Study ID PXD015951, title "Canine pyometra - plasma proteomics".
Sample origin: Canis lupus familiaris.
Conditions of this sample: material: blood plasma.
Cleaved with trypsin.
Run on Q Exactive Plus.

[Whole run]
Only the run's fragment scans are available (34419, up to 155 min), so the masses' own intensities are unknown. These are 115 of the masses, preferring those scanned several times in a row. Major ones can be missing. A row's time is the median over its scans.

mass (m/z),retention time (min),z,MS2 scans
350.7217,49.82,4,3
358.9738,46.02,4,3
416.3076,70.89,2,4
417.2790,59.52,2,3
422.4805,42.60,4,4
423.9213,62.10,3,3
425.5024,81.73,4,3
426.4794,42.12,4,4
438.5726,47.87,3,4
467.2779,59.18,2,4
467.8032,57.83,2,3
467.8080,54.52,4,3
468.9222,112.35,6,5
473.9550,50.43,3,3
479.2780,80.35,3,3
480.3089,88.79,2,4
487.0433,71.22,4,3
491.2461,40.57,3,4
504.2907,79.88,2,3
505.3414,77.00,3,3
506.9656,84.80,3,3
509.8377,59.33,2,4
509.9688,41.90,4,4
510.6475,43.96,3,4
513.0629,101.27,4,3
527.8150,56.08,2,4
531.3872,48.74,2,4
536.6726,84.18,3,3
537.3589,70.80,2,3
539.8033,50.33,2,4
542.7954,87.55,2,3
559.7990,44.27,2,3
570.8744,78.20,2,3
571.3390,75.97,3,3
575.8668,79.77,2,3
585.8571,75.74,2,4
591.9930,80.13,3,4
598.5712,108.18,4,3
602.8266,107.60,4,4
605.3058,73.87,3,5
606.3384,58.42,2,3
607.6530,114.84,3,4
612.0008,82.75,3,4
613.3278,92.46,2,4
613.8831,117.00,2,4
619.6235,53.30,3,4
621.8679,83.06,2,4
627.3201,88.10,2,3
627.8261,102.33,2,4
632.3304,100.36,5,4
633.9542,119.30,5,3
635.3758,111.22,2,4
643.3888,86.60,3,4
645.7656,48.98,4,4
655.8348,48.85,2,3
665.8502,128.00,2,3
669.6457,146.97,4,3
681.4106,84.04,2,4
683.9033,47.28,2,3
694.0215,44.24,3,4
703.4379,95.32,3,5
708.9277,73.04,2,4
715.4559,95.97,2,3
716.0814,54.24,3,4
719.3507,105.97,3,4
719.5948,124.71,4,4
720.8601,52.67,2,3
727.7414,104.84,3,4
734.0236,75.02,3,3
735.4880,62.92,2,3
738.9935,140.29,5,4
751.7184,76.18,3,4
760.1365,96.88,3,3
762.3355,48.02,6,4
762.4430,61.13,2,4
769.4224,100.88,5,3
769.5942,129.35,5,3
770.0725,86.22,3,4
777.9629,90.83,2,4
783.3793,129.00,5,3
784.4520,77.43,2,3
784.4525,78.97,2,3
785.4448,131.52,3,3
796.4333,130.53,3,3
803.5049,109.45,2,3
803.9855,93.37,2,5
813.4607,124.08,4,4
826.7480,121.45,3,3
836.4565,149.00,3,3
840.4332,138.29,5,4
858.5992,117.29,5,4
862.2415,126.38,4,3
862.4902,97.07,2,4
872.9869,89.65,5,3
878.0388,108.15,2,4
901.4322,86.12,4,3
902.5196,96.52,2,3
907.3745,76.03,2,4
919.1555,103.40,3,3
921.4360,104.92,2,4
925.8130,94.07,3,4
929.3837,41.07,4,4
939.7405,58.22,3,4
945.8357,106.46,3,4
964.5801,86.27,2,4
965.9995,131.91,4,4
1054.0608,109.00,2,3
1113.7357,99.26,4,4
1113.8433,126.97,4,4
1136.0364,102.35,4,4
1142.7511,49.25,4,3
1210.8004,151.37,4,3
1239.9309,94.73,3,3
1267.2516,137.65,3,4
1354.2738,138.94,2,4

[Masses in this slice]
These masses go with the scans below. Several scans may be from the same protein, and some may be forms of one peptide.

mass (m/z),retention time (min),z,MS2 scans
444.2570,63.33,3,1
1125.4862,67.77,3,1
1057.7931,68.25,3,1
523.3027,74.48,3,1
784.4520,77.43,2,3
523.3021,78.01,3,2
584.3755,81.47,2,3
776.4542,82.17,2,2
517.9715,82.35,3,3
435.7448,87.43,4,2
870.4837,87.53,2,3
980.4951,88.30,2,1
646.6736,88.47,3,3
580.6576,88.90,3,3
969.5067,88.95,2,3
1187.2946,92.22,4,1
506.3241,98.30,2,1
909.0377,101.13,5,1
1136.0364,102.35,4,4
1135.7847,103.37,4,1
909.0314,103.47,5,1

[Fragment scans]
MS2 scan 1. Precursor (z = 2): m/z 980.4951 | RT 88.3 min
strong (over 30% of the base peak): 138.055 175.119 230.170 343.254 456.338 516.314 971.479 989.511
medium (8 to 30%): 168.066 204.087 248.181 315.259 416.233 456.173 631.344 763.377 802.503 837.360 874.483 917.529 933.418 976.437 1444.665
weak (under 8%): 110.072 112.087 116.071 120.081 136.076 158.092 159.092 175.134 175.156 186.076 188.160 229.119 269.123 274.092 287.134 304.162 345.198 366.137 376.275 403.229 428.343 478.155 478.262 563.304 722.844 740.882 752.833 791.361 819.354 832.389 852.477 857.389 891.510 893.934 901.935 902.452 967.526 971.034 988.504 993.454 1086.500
Peak assignments:
- 112.087: immonium R-NH3
- 158.092: y1-NH3
- 175.119: y1
- 229.119: int. DI
- 230.170: cleaved tag
- 287.134: y2-NH3
- 304.162: y2
- 315.259: a1
- 343.254: b1
- 403.229: y3
- 428.343: a2
- 456.173: int. DPNE
- 456.338: b2
- 516.314: y4
- 631.344: y5
- 752.833: y13²⁺
- 874.483: b6
- 971.479: y8
- 989.511: b7
- 1086.500: y9
- 1444.665: b11
Candidates, best first:
1. (+229.16)-IIPSPDDPNEDIVER with a sodium ion in place of a proton (+21.982 Da); the site is not settled (0.90)

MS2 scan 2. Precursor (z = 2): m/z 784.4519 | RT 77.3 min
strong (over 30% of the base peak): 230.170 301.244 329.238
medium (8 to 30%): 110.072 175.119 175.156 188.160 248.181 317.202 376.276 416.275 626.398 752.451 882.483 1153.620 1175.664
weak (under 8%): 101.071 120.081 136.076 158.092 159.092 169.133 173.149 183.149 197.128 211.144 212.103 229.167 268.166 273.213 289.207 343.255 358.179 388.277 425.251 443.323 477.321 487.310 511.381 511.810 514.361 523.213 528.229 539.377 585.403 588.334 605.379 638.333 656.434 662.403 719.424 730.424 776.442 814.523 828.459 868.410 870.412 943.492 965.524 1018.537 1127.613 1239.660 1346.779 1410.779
Peak assignments:
- 101.071: immonium Q
- 136.076: immonium Y
- 230.170: cleaved tag
- 301.244: a1
- 329.238: b1
- 358.179: int. PIM(+15.99)
- 376.276: y1
- 477.321: y2
- 511.381: a3
- 539.377: b3
- 605.379: y3
- 662.403: y4
- 719.424: y5
- 752.451: precursor-CH4SO²⁺
- 882.483: y6
- 965.524: y7-CH4SO
- 1175.664: y9-CH4SO
- 1239.660: y9
Candidates, best first:
1. (+229.16)-VPIM(+15.99)YGGQTK(+229.16) (0.99)

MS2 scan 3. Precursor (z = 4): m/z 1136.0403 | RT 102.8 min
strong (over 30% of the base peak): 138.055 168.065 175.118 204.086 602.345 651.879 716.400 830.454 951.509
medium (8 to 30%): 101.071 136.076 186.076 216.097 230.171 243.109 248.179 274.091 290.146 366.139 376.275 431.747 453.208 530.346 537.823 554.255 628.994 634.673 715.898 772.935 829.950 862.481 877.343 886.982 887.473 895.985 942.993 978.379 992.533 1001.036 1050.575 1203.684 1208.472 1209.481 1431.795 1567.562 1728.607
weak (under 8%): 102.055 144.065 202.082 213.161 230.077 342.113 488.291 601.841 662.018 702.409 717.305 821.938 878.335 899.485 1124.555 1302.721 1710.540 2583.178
Peak assignments:
- 101.071: immonium Q
- 102.055: immonium E
- 136.076: immonium Y
- 175.118: y1
- 202.082: int. SN
- 213.161: int. LV
- 216.097: int. SQ
- 230.077: int. DN
- 230.171: cleaved tag
- 243.109: int. NQ
- 290.146: y2
- 431.747: b3²⁺
- 453.208: y3
- 488.291: b4²⁺
- 537.823: b5²⁺
- 554.255: y4
- 602.345: b6²⁺
- 651.879: b7²⁺
- 716.400: b8²⁺
- 772.935: b9²⁺
- 821.938: b10-NH3²⁺
- 830.454: b10²⁺
- 862.481: b3
- 877.343: y6
- 887.473: b11²⁺
- 942.993: b12-NH3²⁺
- 951.509: b12²⁺
- 978.379: y7
- 992.533: b13-NH3²⁺
- 1001.036: b13²⁺
- 1050.575: b14²⁺
- 1203.684: b6
- 1208.472: y9
- 1209.481: y9 M+1
- 1431.795: b8
- 1567.562: y12
Candidates, best first:
1. (+229.16)-K(+229.16)C(+57.02)DLVEVELDNQVVIASQSNLC(+57.02)DEDTETC(+57.02)YTYDR at M+1 (0.95)

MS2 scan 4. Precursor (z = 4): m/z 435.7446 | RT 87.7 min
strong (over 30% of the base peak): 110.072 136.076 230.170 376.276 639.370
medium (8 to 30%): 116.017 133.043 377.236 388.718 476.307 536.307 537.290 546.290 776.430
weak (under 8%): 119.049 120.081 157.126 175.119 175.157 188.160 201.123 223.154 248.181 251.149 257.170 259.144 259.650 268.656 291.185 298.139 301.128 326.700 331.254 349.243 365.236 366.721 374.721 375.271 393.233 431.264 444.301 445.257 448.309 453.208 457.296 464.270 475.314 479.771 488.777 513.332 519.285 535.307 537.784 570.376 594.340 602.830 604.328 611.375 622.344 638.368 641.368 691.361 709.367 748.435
Peak assignments:
- 110.072: immonium H
- 120.081: immonium F
- 133.043: immonium C(cam)
- 136.076: immonium Y
- 201.123: int. LS
- 223.154: int. HL-CO
- 230.170: cleaved tag
- 251.149: int. HL
- 268.656: y2²⁺
- 301.128: int. YH
- 349.243: a1
- 376.276: y1
- 377.236: b1
- 388.718: b4²⁺
- 445.257: b5²⁺
- 448.309: a2
- 453.208: int. HLSD
- 476.307: b2
- 479.771: b6-H2O²⁺
- 488.777: b6²⁺
- 519.285: y2-NH3
- 536.307: y2
- 537.290: b7-H2O²⁺
- 546.290: b7²⁺
- 602.830: b8²⁺
- 611.375: a3
- 639.370: b3
- 748.435: a4
- 776.430: b4
Candidates, best first:
1. (+229.16)-FVYHLSDLC(+57.02)K(+229.16) (0.99)

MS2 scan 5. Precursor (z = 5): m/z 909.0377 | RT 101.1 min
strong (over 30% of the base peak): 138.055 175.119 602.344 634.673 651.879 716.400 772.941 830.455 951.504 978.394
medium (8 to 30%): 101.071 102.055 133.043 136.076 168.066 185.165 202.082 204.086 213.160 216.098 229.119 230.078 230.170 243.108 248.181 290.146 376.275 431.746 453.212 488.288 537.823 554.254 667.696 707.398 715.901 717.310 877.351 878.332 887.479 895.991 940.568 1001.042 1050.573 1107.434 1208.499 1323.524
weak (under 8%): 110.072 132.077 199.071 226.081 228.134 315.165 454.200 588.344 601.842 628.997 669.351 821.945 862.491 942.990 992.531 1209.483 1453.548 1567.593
Peak assignments:
- 101.071: immonium Q
- 102.055: immonium E
- 133.043: immonium C(cam)
- 136.076: immonium Y
- 175.119: y1
- 185.165: int. LV-CO
- 202.082: int. SN
- 213.160: int. LV
- 216.098: int. SQ
- 228.134: int. QV
- 229.119: int. DL
- 230.078: int. DN
- 230.170: cleaved tag
- 243.108: int. NQ
- 290.146: y2
- 315.165: int. SNL
- 431.746: b3²⁺
- 453.212: y3
- 488.288: b4²⁺
- 537.823: b5²⁺
- 554.254: y4
- 602.344: b6²⁺
- 651.879: b7²⁺
- 707.398: b8-H2O²⁺
- 716.400: b8²⁺
- 772.941: b9²⁺
- 821.945: b10-NH3²⁺
- 830.455: b10²⁺
- 862.491: b3
- 877.351: y6
- 887.479: b11²⁺
- 942.990: b12-NH3²⁺
- 951.504: b12²⁺
- 978.394: y7
- 992.531: b13-NH3²⁺
- 1001.042: b13²⁺
- 1050.573: b14²⁺
- 1107.434: y8
- 1208.499: y9
- 1323.524: y10
- 1567.593: y12
Candidates, best first:
1. (+229.16)-K(+229.16)C(+57.02)DLVEVELDNQVVIASQSNLC(+57.02)DEDTETC(+57.02)YTYDR at M+1 (0.85)
2. (+229.16)-K(+229.16)C(+57.02)DLVEVELDNQVVIASQSN(+0.98)LC(+57.02)DEDTETC(+57.02)YTYDR (0.05)
The extra dalton could be deamidation or an isotope peak.

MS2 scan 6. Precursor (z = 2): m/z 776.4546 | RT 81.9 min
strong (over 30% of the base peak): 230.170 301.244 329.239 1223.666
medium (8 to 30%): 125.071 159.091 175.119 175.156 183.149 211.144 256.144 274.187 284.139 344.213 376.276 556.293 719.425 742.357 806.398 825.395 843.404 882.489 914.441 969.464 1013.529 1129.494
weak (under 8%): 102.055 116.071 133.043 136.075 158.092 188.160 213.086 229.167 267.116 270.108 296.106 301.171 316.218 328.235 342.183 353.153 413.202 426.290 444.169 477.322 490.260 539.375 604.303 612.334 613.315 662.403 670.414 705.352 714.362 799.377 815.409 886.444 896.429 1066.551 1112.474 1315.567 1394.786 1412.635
Relative to scan 2, this peptide measures about 15.99 Da lighter. Shared peaks include scan 2's b1, b3, y1, y2, y4, y5 and y6. Moved by the same mass: scan 2's y9 to 1223.666.
Peak assignments:
- 136.075: immonium Y
- 230.170: cleaved tag
- 301.244: a1
- 329.239: b1
- 342.183: int. PIM
- 376.276: y1
- 426.290: b2
- 477.322: y2
- 539.375: b3
- 612.334: y9²⁺
- 662.403: y4
- 670.414: b4
- 719.425: y5
- 882.489: y6
- 1013.529: y7
- 1223.666: y9
Candidates, best first:
1. (+229.16)-VPIMYGGQTK(+229.16) (0.99)
Probably co-isolated: (+229.16)-NPDGETAPWC(+57.02)YTTNSEVR, 3+, precursor 776.03. Ions: y1 175.119, y2 274.187, y4 490.260, b3 556.293, y5 604.303, b4 613.315, y6 705.352, b5 742.357, y7 806.398, b6 843.404, b7 914.441, y8 969.464, y9 1129.494, y10 1315.567

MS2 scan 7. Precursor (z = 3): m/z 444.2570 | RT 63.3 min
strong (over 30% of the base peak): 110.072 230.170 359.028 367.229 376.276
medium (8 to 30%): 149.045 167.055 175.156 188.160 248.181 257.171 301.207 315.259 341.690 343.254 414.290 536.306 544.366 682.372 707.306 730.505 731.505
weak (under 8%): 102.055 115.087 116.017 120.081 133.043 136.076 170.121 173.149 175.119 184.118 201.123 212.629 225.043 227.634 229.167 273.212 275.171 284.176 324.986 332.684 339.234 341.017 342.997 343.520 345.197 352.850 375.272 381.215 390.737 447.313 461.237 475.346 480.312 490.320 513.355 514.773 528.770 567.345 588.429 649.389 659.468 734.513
Compared with scan 4, the neutral mass is about 409.20 Da lighter. Recurring here: that scan's y1 and y2. Shifted by that mass, divided by the ion's charge: that scan's b4 to 367.229 (b1 here), b4²⁺ to 184.118 (b1²⁺ here), b6²⁺ to 284.176 (b3²⁺ here), b7²⁺ to 341.690 (b4²⁺ here).
Peak assignments:
- 110.072: immonium H
- 133.043: immonium C(cam)
- 184.118: b1²⁺
- 230.170: cleaved tag
- 275.171: b3-H2O²⁺
- 284.176: b3²⁺
- 332.684: b4-H2O²⁺
- 339.234: a1
- 341.690: b4²⁺
- 367.229: b1
- 376.276: y1
- 480.312: b2
- 536.306: y2
- 567.345: b3
- 649.389: y3
- 682.372: b4
Candidates, best first:
1. (+229.16)-HLSDLC(+57.02)K(+229.16) (0.98)

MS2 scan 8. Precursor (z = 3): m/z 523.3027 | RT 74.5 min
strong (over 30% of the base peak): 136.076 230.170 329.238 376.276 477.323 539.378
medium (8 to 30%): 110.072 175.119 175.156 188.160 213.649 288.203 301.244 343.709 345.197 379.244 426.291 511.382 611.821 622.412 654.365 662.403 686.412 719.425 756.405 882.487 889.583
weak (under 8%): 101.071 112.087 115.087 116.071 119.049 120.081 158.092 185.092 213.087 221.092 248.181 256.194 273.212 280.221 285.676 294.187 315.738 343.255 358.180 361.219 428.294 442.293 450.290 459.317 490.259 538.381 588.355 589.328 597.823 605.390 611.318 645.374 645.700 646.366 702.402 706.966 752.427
Same neutral mass as scan 2, at another charge, but 3 min earlier. Recurring here: that scan's b1, b3, y1, y2, y4, y5 and y6.
Peak assignments:
- 101.071: immonium Q
- 136.076: immonium Y
- 221.092: int. YG
- 230.170: cleaved tag
- 294.187: y3-H2O²⁺
- 301.244: a1
- 329.238: b1
- 358.180: int. PIM(+15.99)
- 376.276: y1
- 426.291: b2
- 459.317: y2-H2O
- 477.323: y2
- 511.382: a3
- 539.378: b3
- 588.355: y3-NH3
- 611.821: y9-NH3²⁺
- 622.412: b4-CH4SO
- 645.374: y4-NH3
- 662.403: y4
- 686.412: b4
- 702.402: y5-NH3
- 719.425: y5
- 882.487: y6
Candidates, best first:
1. (+229.16)-VPIM(+15.99)YGGQTK(+229.16) (0.99)

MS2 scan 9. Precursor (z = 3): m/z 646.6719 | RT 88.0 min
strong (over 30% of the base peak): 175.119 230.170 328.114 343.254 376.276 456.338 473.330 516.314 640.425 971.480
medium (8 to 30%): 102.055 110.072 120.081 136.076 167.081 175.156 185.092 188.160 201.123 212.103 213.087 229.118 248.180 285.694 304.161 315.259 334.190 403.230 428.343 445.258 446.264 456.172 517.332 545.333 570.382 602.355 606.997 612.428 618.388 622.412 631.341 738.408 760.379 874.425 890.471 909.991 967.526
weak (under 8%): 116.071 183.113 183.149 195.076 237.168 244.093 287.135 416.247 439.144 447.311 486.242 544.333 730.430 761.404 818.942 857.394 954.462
Relative to scan 1, this peptide measures about 21.98 Da lighter. Shared peaks include scan 1's b1, b2, y1, y2, y3, y4, y5 and y8. Shifted by that mass: that scan's b7 to 967.526.
Peak assignments:
- 102.055: immonium E
- 167.081: int. PS-H2O
- 175.119: y1
- 185.092: int. PS
- 201.123: int. DI-CO
- 212.103: int. PN
- 213.087: int. PD
- 229.118: int. DI
- 230.170: cleaved tag
- 244.093: int. NE
- 287.135: y2-NH3
- 304.161: y2
- 315.259: a1
- 328.114: int. PDD
- 343.254: b1
- 403.230: y3
- 428.343: a2
- 456.172: int. DPNE
- 456.338: b2
- 486.242: y8²⁺
- 516.314: y4
- 612.428: a4
- 622.412: b4-H2O
- 631.341: y5
- 640.425: b4
- 760.379: y6
- 857.394: y7-NH3
- 874.425: y7
- 967.526: b7
- 971.480: y8
Candidates, best first:
1. (+229.16)-IIPSPDDPNEDIVER (0.99)

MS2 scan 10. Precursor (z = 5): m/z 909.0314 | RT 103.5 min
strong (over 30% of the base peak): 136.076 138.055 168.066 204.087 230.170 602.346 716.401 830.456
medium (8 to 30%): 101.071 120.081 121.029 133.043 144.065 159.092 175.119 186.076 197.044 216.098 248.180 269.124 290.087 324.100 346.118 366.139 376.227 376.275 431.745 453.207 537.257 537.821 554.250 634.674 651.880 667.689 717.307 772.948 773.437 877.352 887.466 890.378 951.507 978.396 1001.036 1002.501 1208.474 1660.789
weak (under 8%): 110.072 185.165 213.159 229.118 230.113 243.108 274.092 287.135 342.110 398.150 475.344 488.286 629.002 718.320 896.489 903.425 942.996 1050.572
Peak assignments:
- 101.071: immonium Q
- 133.043: immonium C(cam)
- 136.076: immonium Y
- 175.119: y1
- 185.165: int. LV-CO
- 213.159: int. LV
- 216.098: int. SQ
- 229.118: int. DL
- 230.170: cleaved tag
- 243.108: int. NQ
- 269.124: y4-NH3²⁺
- 287.135: int. ASQ
- 324.100: int. C(+57.02)Y
- 431.745: b3²⁺
- 453.207: y3
- 488.286: b4²⁺
- 537.821: b5²⁺
- 554.250: y4
- 602.346: b6²⁺
- 651.880: b7²⁺
- 716.401: b8²⁺
- 717.307: y5
- 772.948: b9²⁺
- 830.456: b10²⁺
- 877.352: y6
- 887.466: b11²⁺
- 942.996: b12-NH3²⁺
- 951.507: b12²⁺
- 978.396: y7
- 1001.036: b13²⁺
- 1050.572: b14²⁺
- 1208.474: y9
Candidates, best first:
1. (+229.16)-K(+229.16)C(+57.02)DLVEVELDNQVVIASQSNLC(+57.02)DEDTETC(+57.02)YTYDR at M+1 (0.85)
2. (+229.16)-K(+229.16)C(+57.02)DLVEVELDNQVVIASQSN(+0.98)LC(+57.02)DEDTETC(+57.02)YTYDR (0.10)
The extra dalton could be deamidation or an isotope peak.

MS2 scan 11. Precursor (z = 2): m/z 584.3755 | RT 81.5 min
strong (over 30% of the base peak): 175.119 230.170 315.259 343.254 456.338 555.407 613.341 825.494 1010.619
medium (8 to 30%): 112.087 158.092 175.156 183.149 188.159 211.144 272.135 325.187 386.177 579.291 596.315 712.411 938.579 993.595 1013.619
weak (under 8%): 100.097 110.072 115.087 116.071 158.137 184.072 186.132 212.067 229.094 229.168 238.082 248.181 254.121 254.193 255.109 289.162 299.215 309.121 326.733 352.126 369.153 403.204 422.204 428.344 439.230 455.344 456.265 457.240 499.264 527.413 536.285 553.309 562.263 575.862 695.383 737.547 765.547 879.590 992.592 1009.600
Peak assignments:
- 112.087: immonium R-NH3
- 158.092: y1-NH3
- 175.119: y1
- 183.149: int. PL-CO
- 211.144: int. PL
- 229.094: int. NN
- 230.170: cleaved tag
- 272.135: y2-NH3
- 289.162: y2
- 315.259: a1
- 325.187: int. PLN
- 343.254: b1
- 386.177: y3-NH3
- 403.204: y3
- 428.344: a2
- 439.230: int. PLNN
- 456.338: b2
- 499.264: y4-NH3
- 527.413: a3
- 555.407: b3
- 575.862: precursor-NH3²⁺
- 596.315: y5-NH3
- 613.341: y5
- 695.383: y6-NH3
- 712.411: y6
- 737.547: a5
- 765.547: b5
- 825.494: y7
- 879.590: b6
Candidates, best first:
1. (+229.16)-IIVPLNNR (0.99)

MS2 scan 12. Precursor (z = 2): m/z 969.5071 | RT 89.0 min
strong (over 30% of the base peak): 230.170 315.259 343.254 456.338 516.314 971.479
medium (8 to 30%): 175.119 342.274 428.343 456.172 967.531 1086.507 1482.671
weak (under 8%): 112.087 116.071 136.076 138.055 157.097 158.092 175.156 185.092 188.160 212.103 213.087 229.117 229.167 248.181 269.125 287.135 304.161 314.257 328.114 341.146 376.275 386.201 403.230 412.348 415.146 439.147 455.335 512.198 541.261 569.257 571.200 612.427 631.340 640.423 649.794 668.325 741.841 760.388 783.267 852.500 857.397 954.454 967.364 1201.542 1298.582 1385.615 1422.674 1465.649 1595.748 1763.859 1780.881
The same neutral mass as scan 9, in a different charge state. Shared peaks include scan 9's b7, y1, y2, y3, y4, y5, y6 and y8.
Peak assignments:
- 112.087: immonium R-NH3
- 157.097: int. PS-CO
- 158.092: y1-NH3
- 175.119: y1
- 185.092: int. PS
- 212.103: int. PN
- 213.087: int. PD
- 229.117: int. DI
- 230.170: cleaved tag
- 287.135: y2-NH3
- 304.161: y2
- 315.259: a1
- 328.114: int. PDD
- 341.146: int. PNE
- 343.254: b1
- 386.201: y3-NH3
- 403.230: y3
- 415.146: int. SPDD
- 428.343: a2
- 456.172: int. DPNE
- 456.338: b2
- 512.198: int. PSPDD
- 516.314: y4
- 569.257: int. PNEDI
- 612.427: a4
- 631.340: y5
- 640.423: b4
- 649.794: y11²⁺
- 668.325: int. PNEDIV
- 741.841: y13²⁺
- 760.388: y6
- 852.500: b6
- 857.397: y7-NH3
- 954.454: y8-NH3
- 967.531: b7
- 971.479: y8
- 1086.507: y9
- 1201.542: y10
- 1298.582: y11
- 1385.615: y12
- 1465.649: y13-NH3
- 1482.671: y13
- 1595.748: y14
Candidates, best first:
1. (+229.16)-IIPSPDDPNEDIVER (0.99)

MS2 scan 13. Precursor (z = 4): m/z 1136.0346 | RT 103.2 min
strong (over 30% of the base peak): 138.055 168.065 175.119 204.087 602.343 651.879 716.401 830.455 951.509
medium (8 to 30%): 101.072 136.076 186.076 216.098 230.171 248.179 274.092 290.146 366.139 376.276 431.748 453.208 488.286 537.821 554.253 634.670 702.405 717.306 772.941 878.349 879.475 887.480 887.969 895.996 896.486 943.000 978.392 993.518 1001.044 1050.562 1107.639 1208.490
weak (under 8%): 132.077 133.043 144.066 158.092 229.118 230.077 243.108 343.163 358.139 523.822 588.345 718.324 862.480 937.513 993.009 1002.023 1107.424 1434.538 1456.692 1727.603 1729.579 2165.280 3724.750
Peak assignments:
- 101.072: immonium Q
- 133.043: immonium C(cam)
- 136.076: immonium Y
- 158.092: y1-NH3
- 175.119: y1
- 216.098: int. SQ
- 229.118: int. DL
- 230.077: int. DN
- 230.171: cleaved tag
- 243.108: int. NQ
- 290.146: y2
- 343.163: int. LDN
- 431.748: b3²⁺
- 453.208: y3
- 488.286: b4²⁺
- 537.821: b5²⁺
- 554.253: y4
- 602.343: b6²⁺
- 651.879: b7²⁺
- 716.401: b8²⁺
- 772.941: b9²⁺
- 830.455: b10²⁺
- 862.480: b3
- 887.480: b11²⁺
- 943.000: b12-NH3²⁺
- 951.509: b12²⁺
- 978.392: y7
- 1001.044: b13²⁺
- 1050.562: b14²⁺
- 1107.424: y8
- 1208.490: y9
- 1434.538: y11-H2O
- 1727.603: y13
Candidates, best first:
1. (+229.16)-K(+229.16)C(+57.02)DLVEVELDNQVVIASQSN(+0.98)LC(+57.02)DEDTETC(+57.02)YTYDR (0.45)
2. (+229.16)-K(+229.16)C(+57.02)DLVEVELDNQVVIASQSNLC(+57.02)DEDTETC(+57.02)YTYDR at M+1 (0.30)
3. (+229.16)-K(+229.16)C(+57.02)DLVEVELDNQVVIASQ(+0.98)SNLC(+57.02)DEDTETC(+57.02)YTYDR (0.15)
The extra dalton could be deamidation or an isotope peak.

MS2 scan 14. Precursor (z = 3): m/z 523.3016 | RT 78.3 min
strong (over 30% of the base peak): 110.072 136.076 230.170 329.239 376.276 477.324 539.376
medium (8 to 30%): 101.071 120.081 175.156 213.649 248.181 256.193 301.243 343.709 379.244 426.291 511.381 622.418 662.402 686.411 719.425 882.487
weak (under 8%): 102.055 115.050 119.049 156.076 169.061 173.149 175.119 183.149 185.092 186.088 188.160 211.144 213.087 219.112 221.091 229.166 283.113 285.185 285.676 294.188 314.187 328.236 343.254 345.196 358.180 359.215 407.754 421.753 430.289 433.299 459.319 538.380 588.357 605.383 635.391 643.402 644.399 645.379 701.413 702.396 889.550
Same precursor as scan 8, but 4 min later. The peaks in common include that scan's b2, b3, b4, y1, y2, y4, y5 and y6.
Peak assignments:
- 101.071: immonium Q
- 115.050: int. GG
- 136.076: immonium Y
- 183.149: int. PI-CO
- 186.088: int. GQ
- 211.144: int. PI
- 221.091: int. YG
- 230.170: cleaved tag
- 294.188: y3-H2O²⁺
- 301.243: a1
- 329.239: b1
- 358.180: int. PIM(+15.99)
- 376.276: y1
- 426.291: b2
- 477.324: y2
- 511.381: a3
- 539.376: b3
- 588.357: y3-NH3
- 605.383: y3
- 644.399: y4-H2O
- 645.379: y4-NH3
- 662.402: y4
- 686.411: b4
- 701.413: y5-H2O
- 702.396: y5-NH3
- 719.425: y5
- 882.487: y6
Candidates, best first:
1. (+229.16)-VPIM(+15.99)YGGQTK(+229.16) (0.99)

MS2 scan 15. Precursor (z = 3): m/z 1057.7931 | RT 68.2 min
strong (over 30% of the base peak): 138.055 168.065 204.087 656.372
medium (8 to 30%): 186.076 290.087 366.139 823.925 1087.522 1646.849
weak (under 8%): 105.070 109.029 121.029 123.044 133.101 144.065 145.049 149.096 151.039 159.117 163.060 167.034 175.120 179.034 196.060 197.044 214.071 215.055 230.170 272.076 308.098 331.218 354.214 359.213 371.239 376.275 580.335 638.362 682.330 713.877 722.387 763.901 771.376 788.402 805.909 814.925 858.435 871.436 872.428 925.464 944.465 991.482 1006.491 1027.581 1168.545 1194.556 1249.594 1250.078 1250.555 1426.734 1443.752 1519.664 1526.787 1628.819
Peak assignments:
- 138.055: HexNAc fragment
- 144.065: HexNAc fragment
- 168.065: HexNAc-2H2O
- 175.120: y1
- 186.076: HexNAc-H2O
- 204.087: HexNAc
- 230.170: cleaved tag
- 290.087: NeuGc-H2O
- 308.098: NeuGc
- 331.218: a1
- 354.214: y3-NH3
- 359.213: b1
- 366.139: HexHexNAc
- 371.239: y3
- 638.362: y6-H2O
- 656.372: y6
- 722.387: Y0²⁺
- 771.376: b5-NH3
- 788.402: b5
- 823.925: Y1²⁺
- 858.435: y8
- 925.464: Y2²⁺
- 1006.491: Y3²⁺
- 1087.522: Y4²⁺
- 1168.545: Y5²⁺
- 1443.752: Y0
- 1646.849: Y1
Candidates, best first:
1. (+229.16)-EN(+1726.59)ISDPTSPVR at M+1 (0.90)

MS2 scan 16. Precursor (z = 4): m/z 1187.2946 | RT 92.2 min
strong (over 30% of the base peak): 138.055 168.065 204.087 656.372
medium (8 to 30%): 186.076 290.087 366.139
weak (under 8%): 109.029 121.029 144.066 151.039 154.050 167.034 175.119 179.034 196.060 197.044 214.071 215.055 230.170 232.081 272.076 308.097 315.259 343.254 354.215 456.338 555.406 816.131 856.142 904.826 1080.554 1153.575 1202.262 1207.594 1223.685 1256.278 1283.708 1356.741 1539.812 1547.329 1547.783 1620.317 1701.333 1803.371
Peak assignments:
- 138.055: HexNAc fragment
- 144.066: HexNAc fragment
- 168.065: HexNAc-2H2O
- 175.119: y1
- 186.076: HexNAc-H2O
- 204.087: HexNAc
- 230.170: cleaved tag
- 290.087: NeuGc-H2O
- 308.097: NeuGc
- 315.259: a1
- 343.254: b1
- 354.215: y3-NH3
- 366.139: HexHexNAc
- 456.338: b2
- 555.406: b3
- 656.372: y6
- 856.142: Y1³⁺
- 904.826: Y1+Fuc³⁺
- 1283.708: Y1²⁺
- 1356.741: Y1+Fuc²⁺
Candidates, best first:
1. (+229.16)-IIVPLNNREN(+2382.82)ISDPTSPVR (0.90)

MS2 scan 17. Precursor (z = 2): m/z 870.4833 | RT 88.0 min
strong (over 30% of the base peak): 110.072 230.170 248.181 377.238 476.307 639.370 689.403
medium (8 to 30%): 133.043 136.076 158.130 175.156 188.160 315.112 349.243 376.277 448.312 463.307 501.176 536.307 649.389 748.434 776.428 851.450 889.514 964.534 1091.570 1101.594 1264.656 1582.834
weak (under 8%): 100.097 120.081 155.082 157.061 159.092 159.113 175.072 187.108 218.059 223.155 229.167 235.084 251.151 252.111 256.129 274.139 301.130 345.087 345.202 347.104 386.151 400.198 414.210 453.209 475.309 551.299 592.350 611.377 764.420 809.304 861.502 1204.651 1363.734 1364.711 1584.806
The same neutral mass as scan 4, in a different charge state and at about the same time. The peaks in common include scan 4's b1, b2, b3, b4, y1 and y2.
Peak assignments:
- 110.072: immonium H
- 120.081: immonium F
- 133.043: immonium C(cam)
- 136.076: immonium Y
- 223.155: int. HL-CO
- 230.170: cleaved tag
- 251.151: int. HL
- 301.130: int. YH
- 349.243: a1
- 376.277: y1
- 377.238: b1
- 400.198: int. VYH
- 448.312: a2
- 453.209: int. HLSD
- 476.307: b2
- 536.307: y2
- 551.299: y7²⁺
- 611.377: a3
- 639.370: b3
- 649.389: y3
- 748.434: a4
- 764.420: y4
- 776.428: b4
- 851.450: y5
- 889.514: b5
- 964.534: y6
- 1091.570: b7
- 1101.594: y7
- 1204.651: b8
- 1264.656: y8
- 1363.734: y9
Candidates, best first:
1. (+229.16)-FVYHLSDLC(+57.02)K(+229.16) (0.99)

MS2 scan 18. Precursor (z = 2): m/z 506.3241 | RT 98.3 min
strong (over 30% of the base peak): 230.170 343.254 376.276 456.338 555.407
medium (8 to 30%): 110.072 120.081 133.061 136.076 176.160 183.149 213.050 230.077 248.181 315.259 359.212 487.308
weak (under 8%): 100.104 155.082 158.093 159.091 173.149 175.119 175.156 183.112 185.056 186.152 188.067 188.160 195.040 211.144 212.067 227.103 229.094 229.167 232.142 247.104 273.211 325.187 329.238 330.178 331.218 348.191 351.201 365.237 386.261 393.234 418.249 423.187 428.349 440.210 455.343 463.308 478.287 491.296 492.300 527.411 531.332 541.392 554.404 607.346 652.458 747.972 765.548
Relative to scan 11, the neutral mass is about 156.10 Da lighter. Recurring here: that scan's b1, b2, b3 and b5. Moved by the same mass: scan 11's y2 to 133.061 (y1 here), y3 to 247.104 (y2 here).
Peak assignments:
- 133.061: y1
- 229.094: y2-H2O
- 230.077: y2-NH3
- 230.170: cleaved tag
- 247.104: y2
- 315.259: a1
- 325.187: int. PLN
- 343.254: b1
- 440.210: y4-NH3
- 456.338: b2
- 527.411: a3
- 555.407: b3
- 652.458: b4
- 765.548: b5
Candidates, best first:
1. (+229.16)-IIVPLNN (0.98)

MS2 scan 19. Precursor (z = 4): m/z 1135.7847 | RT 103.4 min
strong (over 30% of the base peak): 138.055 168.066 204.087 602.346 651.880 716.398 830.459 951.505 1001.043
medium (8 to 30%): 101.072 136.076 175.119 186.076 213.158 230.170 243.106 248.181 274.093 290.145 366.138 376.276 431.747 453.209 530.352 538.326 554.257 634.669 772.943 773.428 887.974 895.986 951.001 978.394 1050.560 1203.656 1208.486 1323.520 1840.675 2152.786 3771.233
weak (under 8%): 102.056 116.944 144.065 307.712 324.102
Peak assignments:
- 101.072: immonium Q
- 102.056: immonium E
- 136.076: immonium Y
- 175.119: y1
- 213.158: int. LV
- 230.170: cleaved tag
- 243.106: int. NQ
- 290.145: y2
- 324.102: int. C(+57.02)Y
- 431.747: b3²⁺
- 453.209: y3
- 554.257: y4
- 602.346: b6²⁺
- 651.880: b7²⁺
- 716.398: b8²⁺
- 772.943: b9²⁺
- 830.459: b10²⁺
- 951.505: b12²⁺
- 978.394: y7
- 1001.043: b13²⁺
- 1050.560: b14²⁺
- 1208.486: y9
- 1323.520: y10
- 1840.675: y14
- 2152.786: y17-NH3
Candidates, best first:
1. (+229.16)-K(+229.16)C(+57.02)DLVEVELDNQVVIASQSNLC(+57.02)DEDTETC(+57.02)YTYDR (0.99)

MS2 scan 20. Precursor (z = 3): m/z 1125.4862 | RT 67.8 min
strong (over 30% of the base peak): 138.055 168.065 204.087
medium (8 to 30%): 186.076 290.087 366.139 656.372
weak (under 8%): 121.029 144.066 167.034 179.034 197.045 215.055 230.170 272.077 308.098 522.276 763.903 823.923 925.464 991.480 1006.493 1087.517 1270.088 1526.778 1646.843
Peak assignments: no assignments
Candidates, best first: unknown

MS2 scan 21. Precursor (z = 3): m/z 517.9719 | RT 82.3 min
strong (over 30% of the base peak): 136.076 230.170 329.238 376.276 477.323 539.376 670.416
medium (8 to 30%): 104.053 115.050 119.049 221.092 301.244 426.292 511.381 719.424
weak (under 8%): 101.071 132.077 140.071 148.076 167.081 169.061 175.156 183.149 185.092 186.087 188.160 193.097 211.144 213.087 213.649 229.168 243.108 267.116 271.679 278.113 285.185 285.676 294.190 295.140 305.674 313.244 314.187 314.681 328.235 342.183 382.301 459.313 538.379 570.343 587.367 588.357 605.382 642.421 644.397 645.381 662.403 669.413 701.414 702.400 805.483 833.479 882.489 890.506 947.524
Same neutral mass as scan 6, at another charge and at about the same time. The peaks in common include that scan's b2, b3, b4, y1, y2, y4, y5 and y6.
Peak assignments:
- 101.071: immonium Q
- 104.053: immonium M
- 115.050: int. GG
- 136.076: immonium Y
- 183.149: int. PI-CO
- 186.087: int. GQ
- 193.097: int. YG-CO
- 211.144: int. PI
- 221.092: int. YG
- 230.170: cleaved tag
- 243.108: int. GGQ
- 278.113: int. YGG
- 294.190: y3-H2O²⁺
- 301.244: a1
- 329.238: b1
- 342.183: int. PIM
- 376.276: y1
- 426.292: b2
- 459.313: y2-H2O
- 477.323: y2
- 511.381: a3
- 539.376: b3
- 587.367: y3-H2O
- 588.357: y3-NH3
- 605.382: y3
- 642.421: a4
- 644.397: y4-H2O
- 645.381: y4-NH3
- 662.403: y4
- 670.416: b4
- 701.414: y5-H2O
- 702.400: y5-NH3
- 719.424: y5
- 805.483: a5
- 833.479: b5
- 882.489: y6
- 890.506: b6
- 947.524: b7
Candidates, best first:
1. (+229.16)-VPIMYGGQTK(+229.16) (0.99)

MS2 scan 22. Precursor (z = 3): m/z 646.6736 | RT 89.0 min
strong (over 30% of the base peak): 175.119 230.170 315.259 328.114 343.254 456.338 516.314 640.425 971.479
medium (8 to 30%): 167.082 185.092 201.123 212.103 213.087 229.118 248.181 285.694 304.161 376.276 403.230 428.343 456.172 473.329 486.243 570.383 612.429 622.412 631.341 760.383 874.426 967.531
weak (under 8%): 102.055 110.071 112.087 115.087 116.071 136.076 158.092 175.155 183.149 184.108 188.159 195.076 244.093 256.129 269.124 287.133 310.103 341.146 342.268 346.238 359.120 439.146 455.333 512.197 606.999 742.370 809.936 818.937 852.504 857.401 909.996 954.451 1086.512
Same neutral mass as scan 12, at another charge and at about the same time. The peaks in common include scan 12's y1, y2, y3, y4, y5, y6, y8 and y9.
Peak assignments:
- 102.055: immonium E
- 112.087: immonium R-NH3
- 158.092: y1-NH3
- 167.082: int. PS-H2O
- 175.119: y1
- 184.108: int. PN-CO
- 185.092: int. PS
- 201.123: int. DI-CO
- 212.103: int. PN
- 213.087: int. PD
- 229.118: int. DI
- 230.170: cleaved tag
- 244.093: int. NE
- 287.133: y2-NH3
- 304.161: y2
- 315.259: a1
- 328.114: int. PDD
- 341.146: int. PNE
- 343.254: b1
- 359.120: int. NED
- 403.230: y3
- 428.343: a2
- 456.172: int. DPNE
- 456.338: b2
- 486.243: y8²⁺
- 512.197: int. PSPDD
- 516.314: y4
- 612.429: a4
- 622.412: b4-H2O
- 631.341: y5
- 640.425: b4
- 742.370: y6-H2O
- 760.383: y6
- 852.504: b6
- 857.401: y7-NH3
- 874.426: y7
- 954.451: y8-NH3
- 967.531: b7
- 971.479: y8
- 1086.512: y9
Candidates, best first:
1. (+229.16)-IIPSPDDPNEDIVER (0.99)

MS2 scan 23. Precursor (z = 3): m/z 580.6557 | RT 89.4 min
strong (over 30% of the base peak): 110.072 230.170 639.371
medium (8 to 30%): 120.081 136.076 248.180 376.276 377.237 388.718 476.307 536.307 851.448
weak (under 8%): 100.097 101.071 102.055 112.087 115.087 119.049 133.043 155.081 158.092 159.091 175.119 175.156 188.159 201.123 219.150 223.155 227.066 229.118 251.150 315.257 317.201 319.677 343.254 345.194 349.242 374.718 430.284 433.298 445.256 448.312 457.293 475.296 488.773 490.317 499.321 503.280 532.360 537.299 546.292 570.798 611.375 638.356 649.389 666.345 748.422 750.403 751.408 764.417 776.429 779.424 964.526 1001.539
The same neutral mass as scan 4, in a different charge state, but 2 min later. Recurring here: scan 4's b3, b4, b4²⁺, b5²⁺, b6²⁺, b7²⁺, y1 and y2.
Peak assignments:
- 110.072: immonium H
- 120.081: immonium F
- 133.043: immonium C(cam)
- 136.076: immonium Y
- 201.123: int. LS
- 223.155: int. HL-CO
- 229.118: int. DL
- 230.170: cleaved tag
- 251.150: int. HL
- 349.242: a1
- 376.276: y1
- 377.237: b1
- 388.718: b4²⁺
- 445.256: b5²⁺
- 448.312: a2
- 476.307: b2
- 488.773: b6²⁺
- 536.307: y2
- 546.292: b7²⁺
- 611.375: a3
- 639.371: b3
- 649.389: y3
- 764.417: y4
- 776.429: b4
- 851.448: y5
- 964.526: y6
Candidates, best first:
1. (+229.16)-FVYHLSDLC(+57.02)K(+229.16) (0.99)

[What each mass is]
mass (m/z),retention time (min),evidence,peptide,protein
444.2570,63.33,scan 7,(+229.16)-HLSDLC(+57.02)K(+229.16),JCHAIN
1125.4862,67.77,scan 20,no label,-
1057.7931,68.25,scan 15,(+229.16)-EN(+1726.59)ISDPTSPVR at M+1,JCHAIN
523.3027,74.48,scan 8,(+229.16)-VPIM(+15.99)YGGQTK(+229.16),JCHAIN
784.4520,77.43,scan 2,(+229.16)-VPIM(+15.99)YGGQTK(+229.16),JCHAIN
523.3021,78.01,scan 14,(+229.16)-VPIM(+15.99)YGGQTK(+229.16),JCHAIN
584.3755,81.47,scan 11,(+229.16)-IIVPLNNR,JCHAIN
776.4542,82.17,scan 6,(+229.16)-VPIMYGGQTK(+229.16),JCHAIN
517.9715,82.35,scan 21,(+229.16)-VPIMYGGQTK(+229.16),JCHAIN
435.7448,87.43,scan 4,(+229.16)-FVYHLSDLC(+57.02)K(+229.16),JCHAIN
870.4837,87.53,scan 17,(+229.16)-FVYHLSDLC(+57.02)K(+229.16),JCHAIN
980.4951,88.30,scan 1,(+229.16)-IIPSPDDPNEDIVER with a sodium ion in place of a proton (+21.982 Da) (unlocalised),JCHAIN
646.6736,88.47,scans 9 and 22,(+229.16)-IIPSPDDPNEDIVER,JCHAIN
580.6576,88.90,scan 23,(+229.16)-FVYHLSDLC(+57.02)K(+229.16),JCHAIN
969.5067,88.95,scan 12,(+229.16)-IIPSPDDPNEDIVER,JCHAIN
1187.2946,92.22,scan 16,(+229.16)-IIVPLNNREN(+2382.82)ISDPTSPVR,JCHAIN
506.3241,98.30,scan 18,(+229.16)-IIVPLNN,JCHAIN
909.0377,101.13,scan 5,(+229.16)-K(+229.16)C(+57.02)DLVEVELDNQVVIASQSNLC(+57.02)DEDTETC(+57.02)YTYDR at M+1,JCHAIN
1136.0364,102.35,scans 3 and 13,(+229.16)-K(+229.16)C(+57.02)DLVEVELDNQVVIASQSNLC(+57.02)DEDTETC(+57.02)YTYDR at M+1,JCHAIN
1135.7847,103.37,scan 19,(+229.16)-K(+229.16)C(+57.02)DLVEVELDNQVVIASQSNLC(+57.02)DEDTETC(+57.02)YTYDR,JCHAIN
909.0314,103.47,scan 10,(+229.16)-K(+229.16)C(+57.02)DLVEVELDNQVVIASQSNLC(+57.02)DEDTETC(+57.02)YTYDR at M+1,JCHAIN

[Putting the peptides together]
- Scans 1, 2, 3, 4, 5, 6, 7, 8, 9, 10, 11, 12, 13, 14, 15, 16, 17, 18, 19, 21, 22 and 23: 9 peptides of Joining chain of multimeric IgA and IgM (JCHAIN, A0A8C0Q3V1). These scans cover residues 46-60, 64-82, 85-128 and 136-145 of its 159 residues.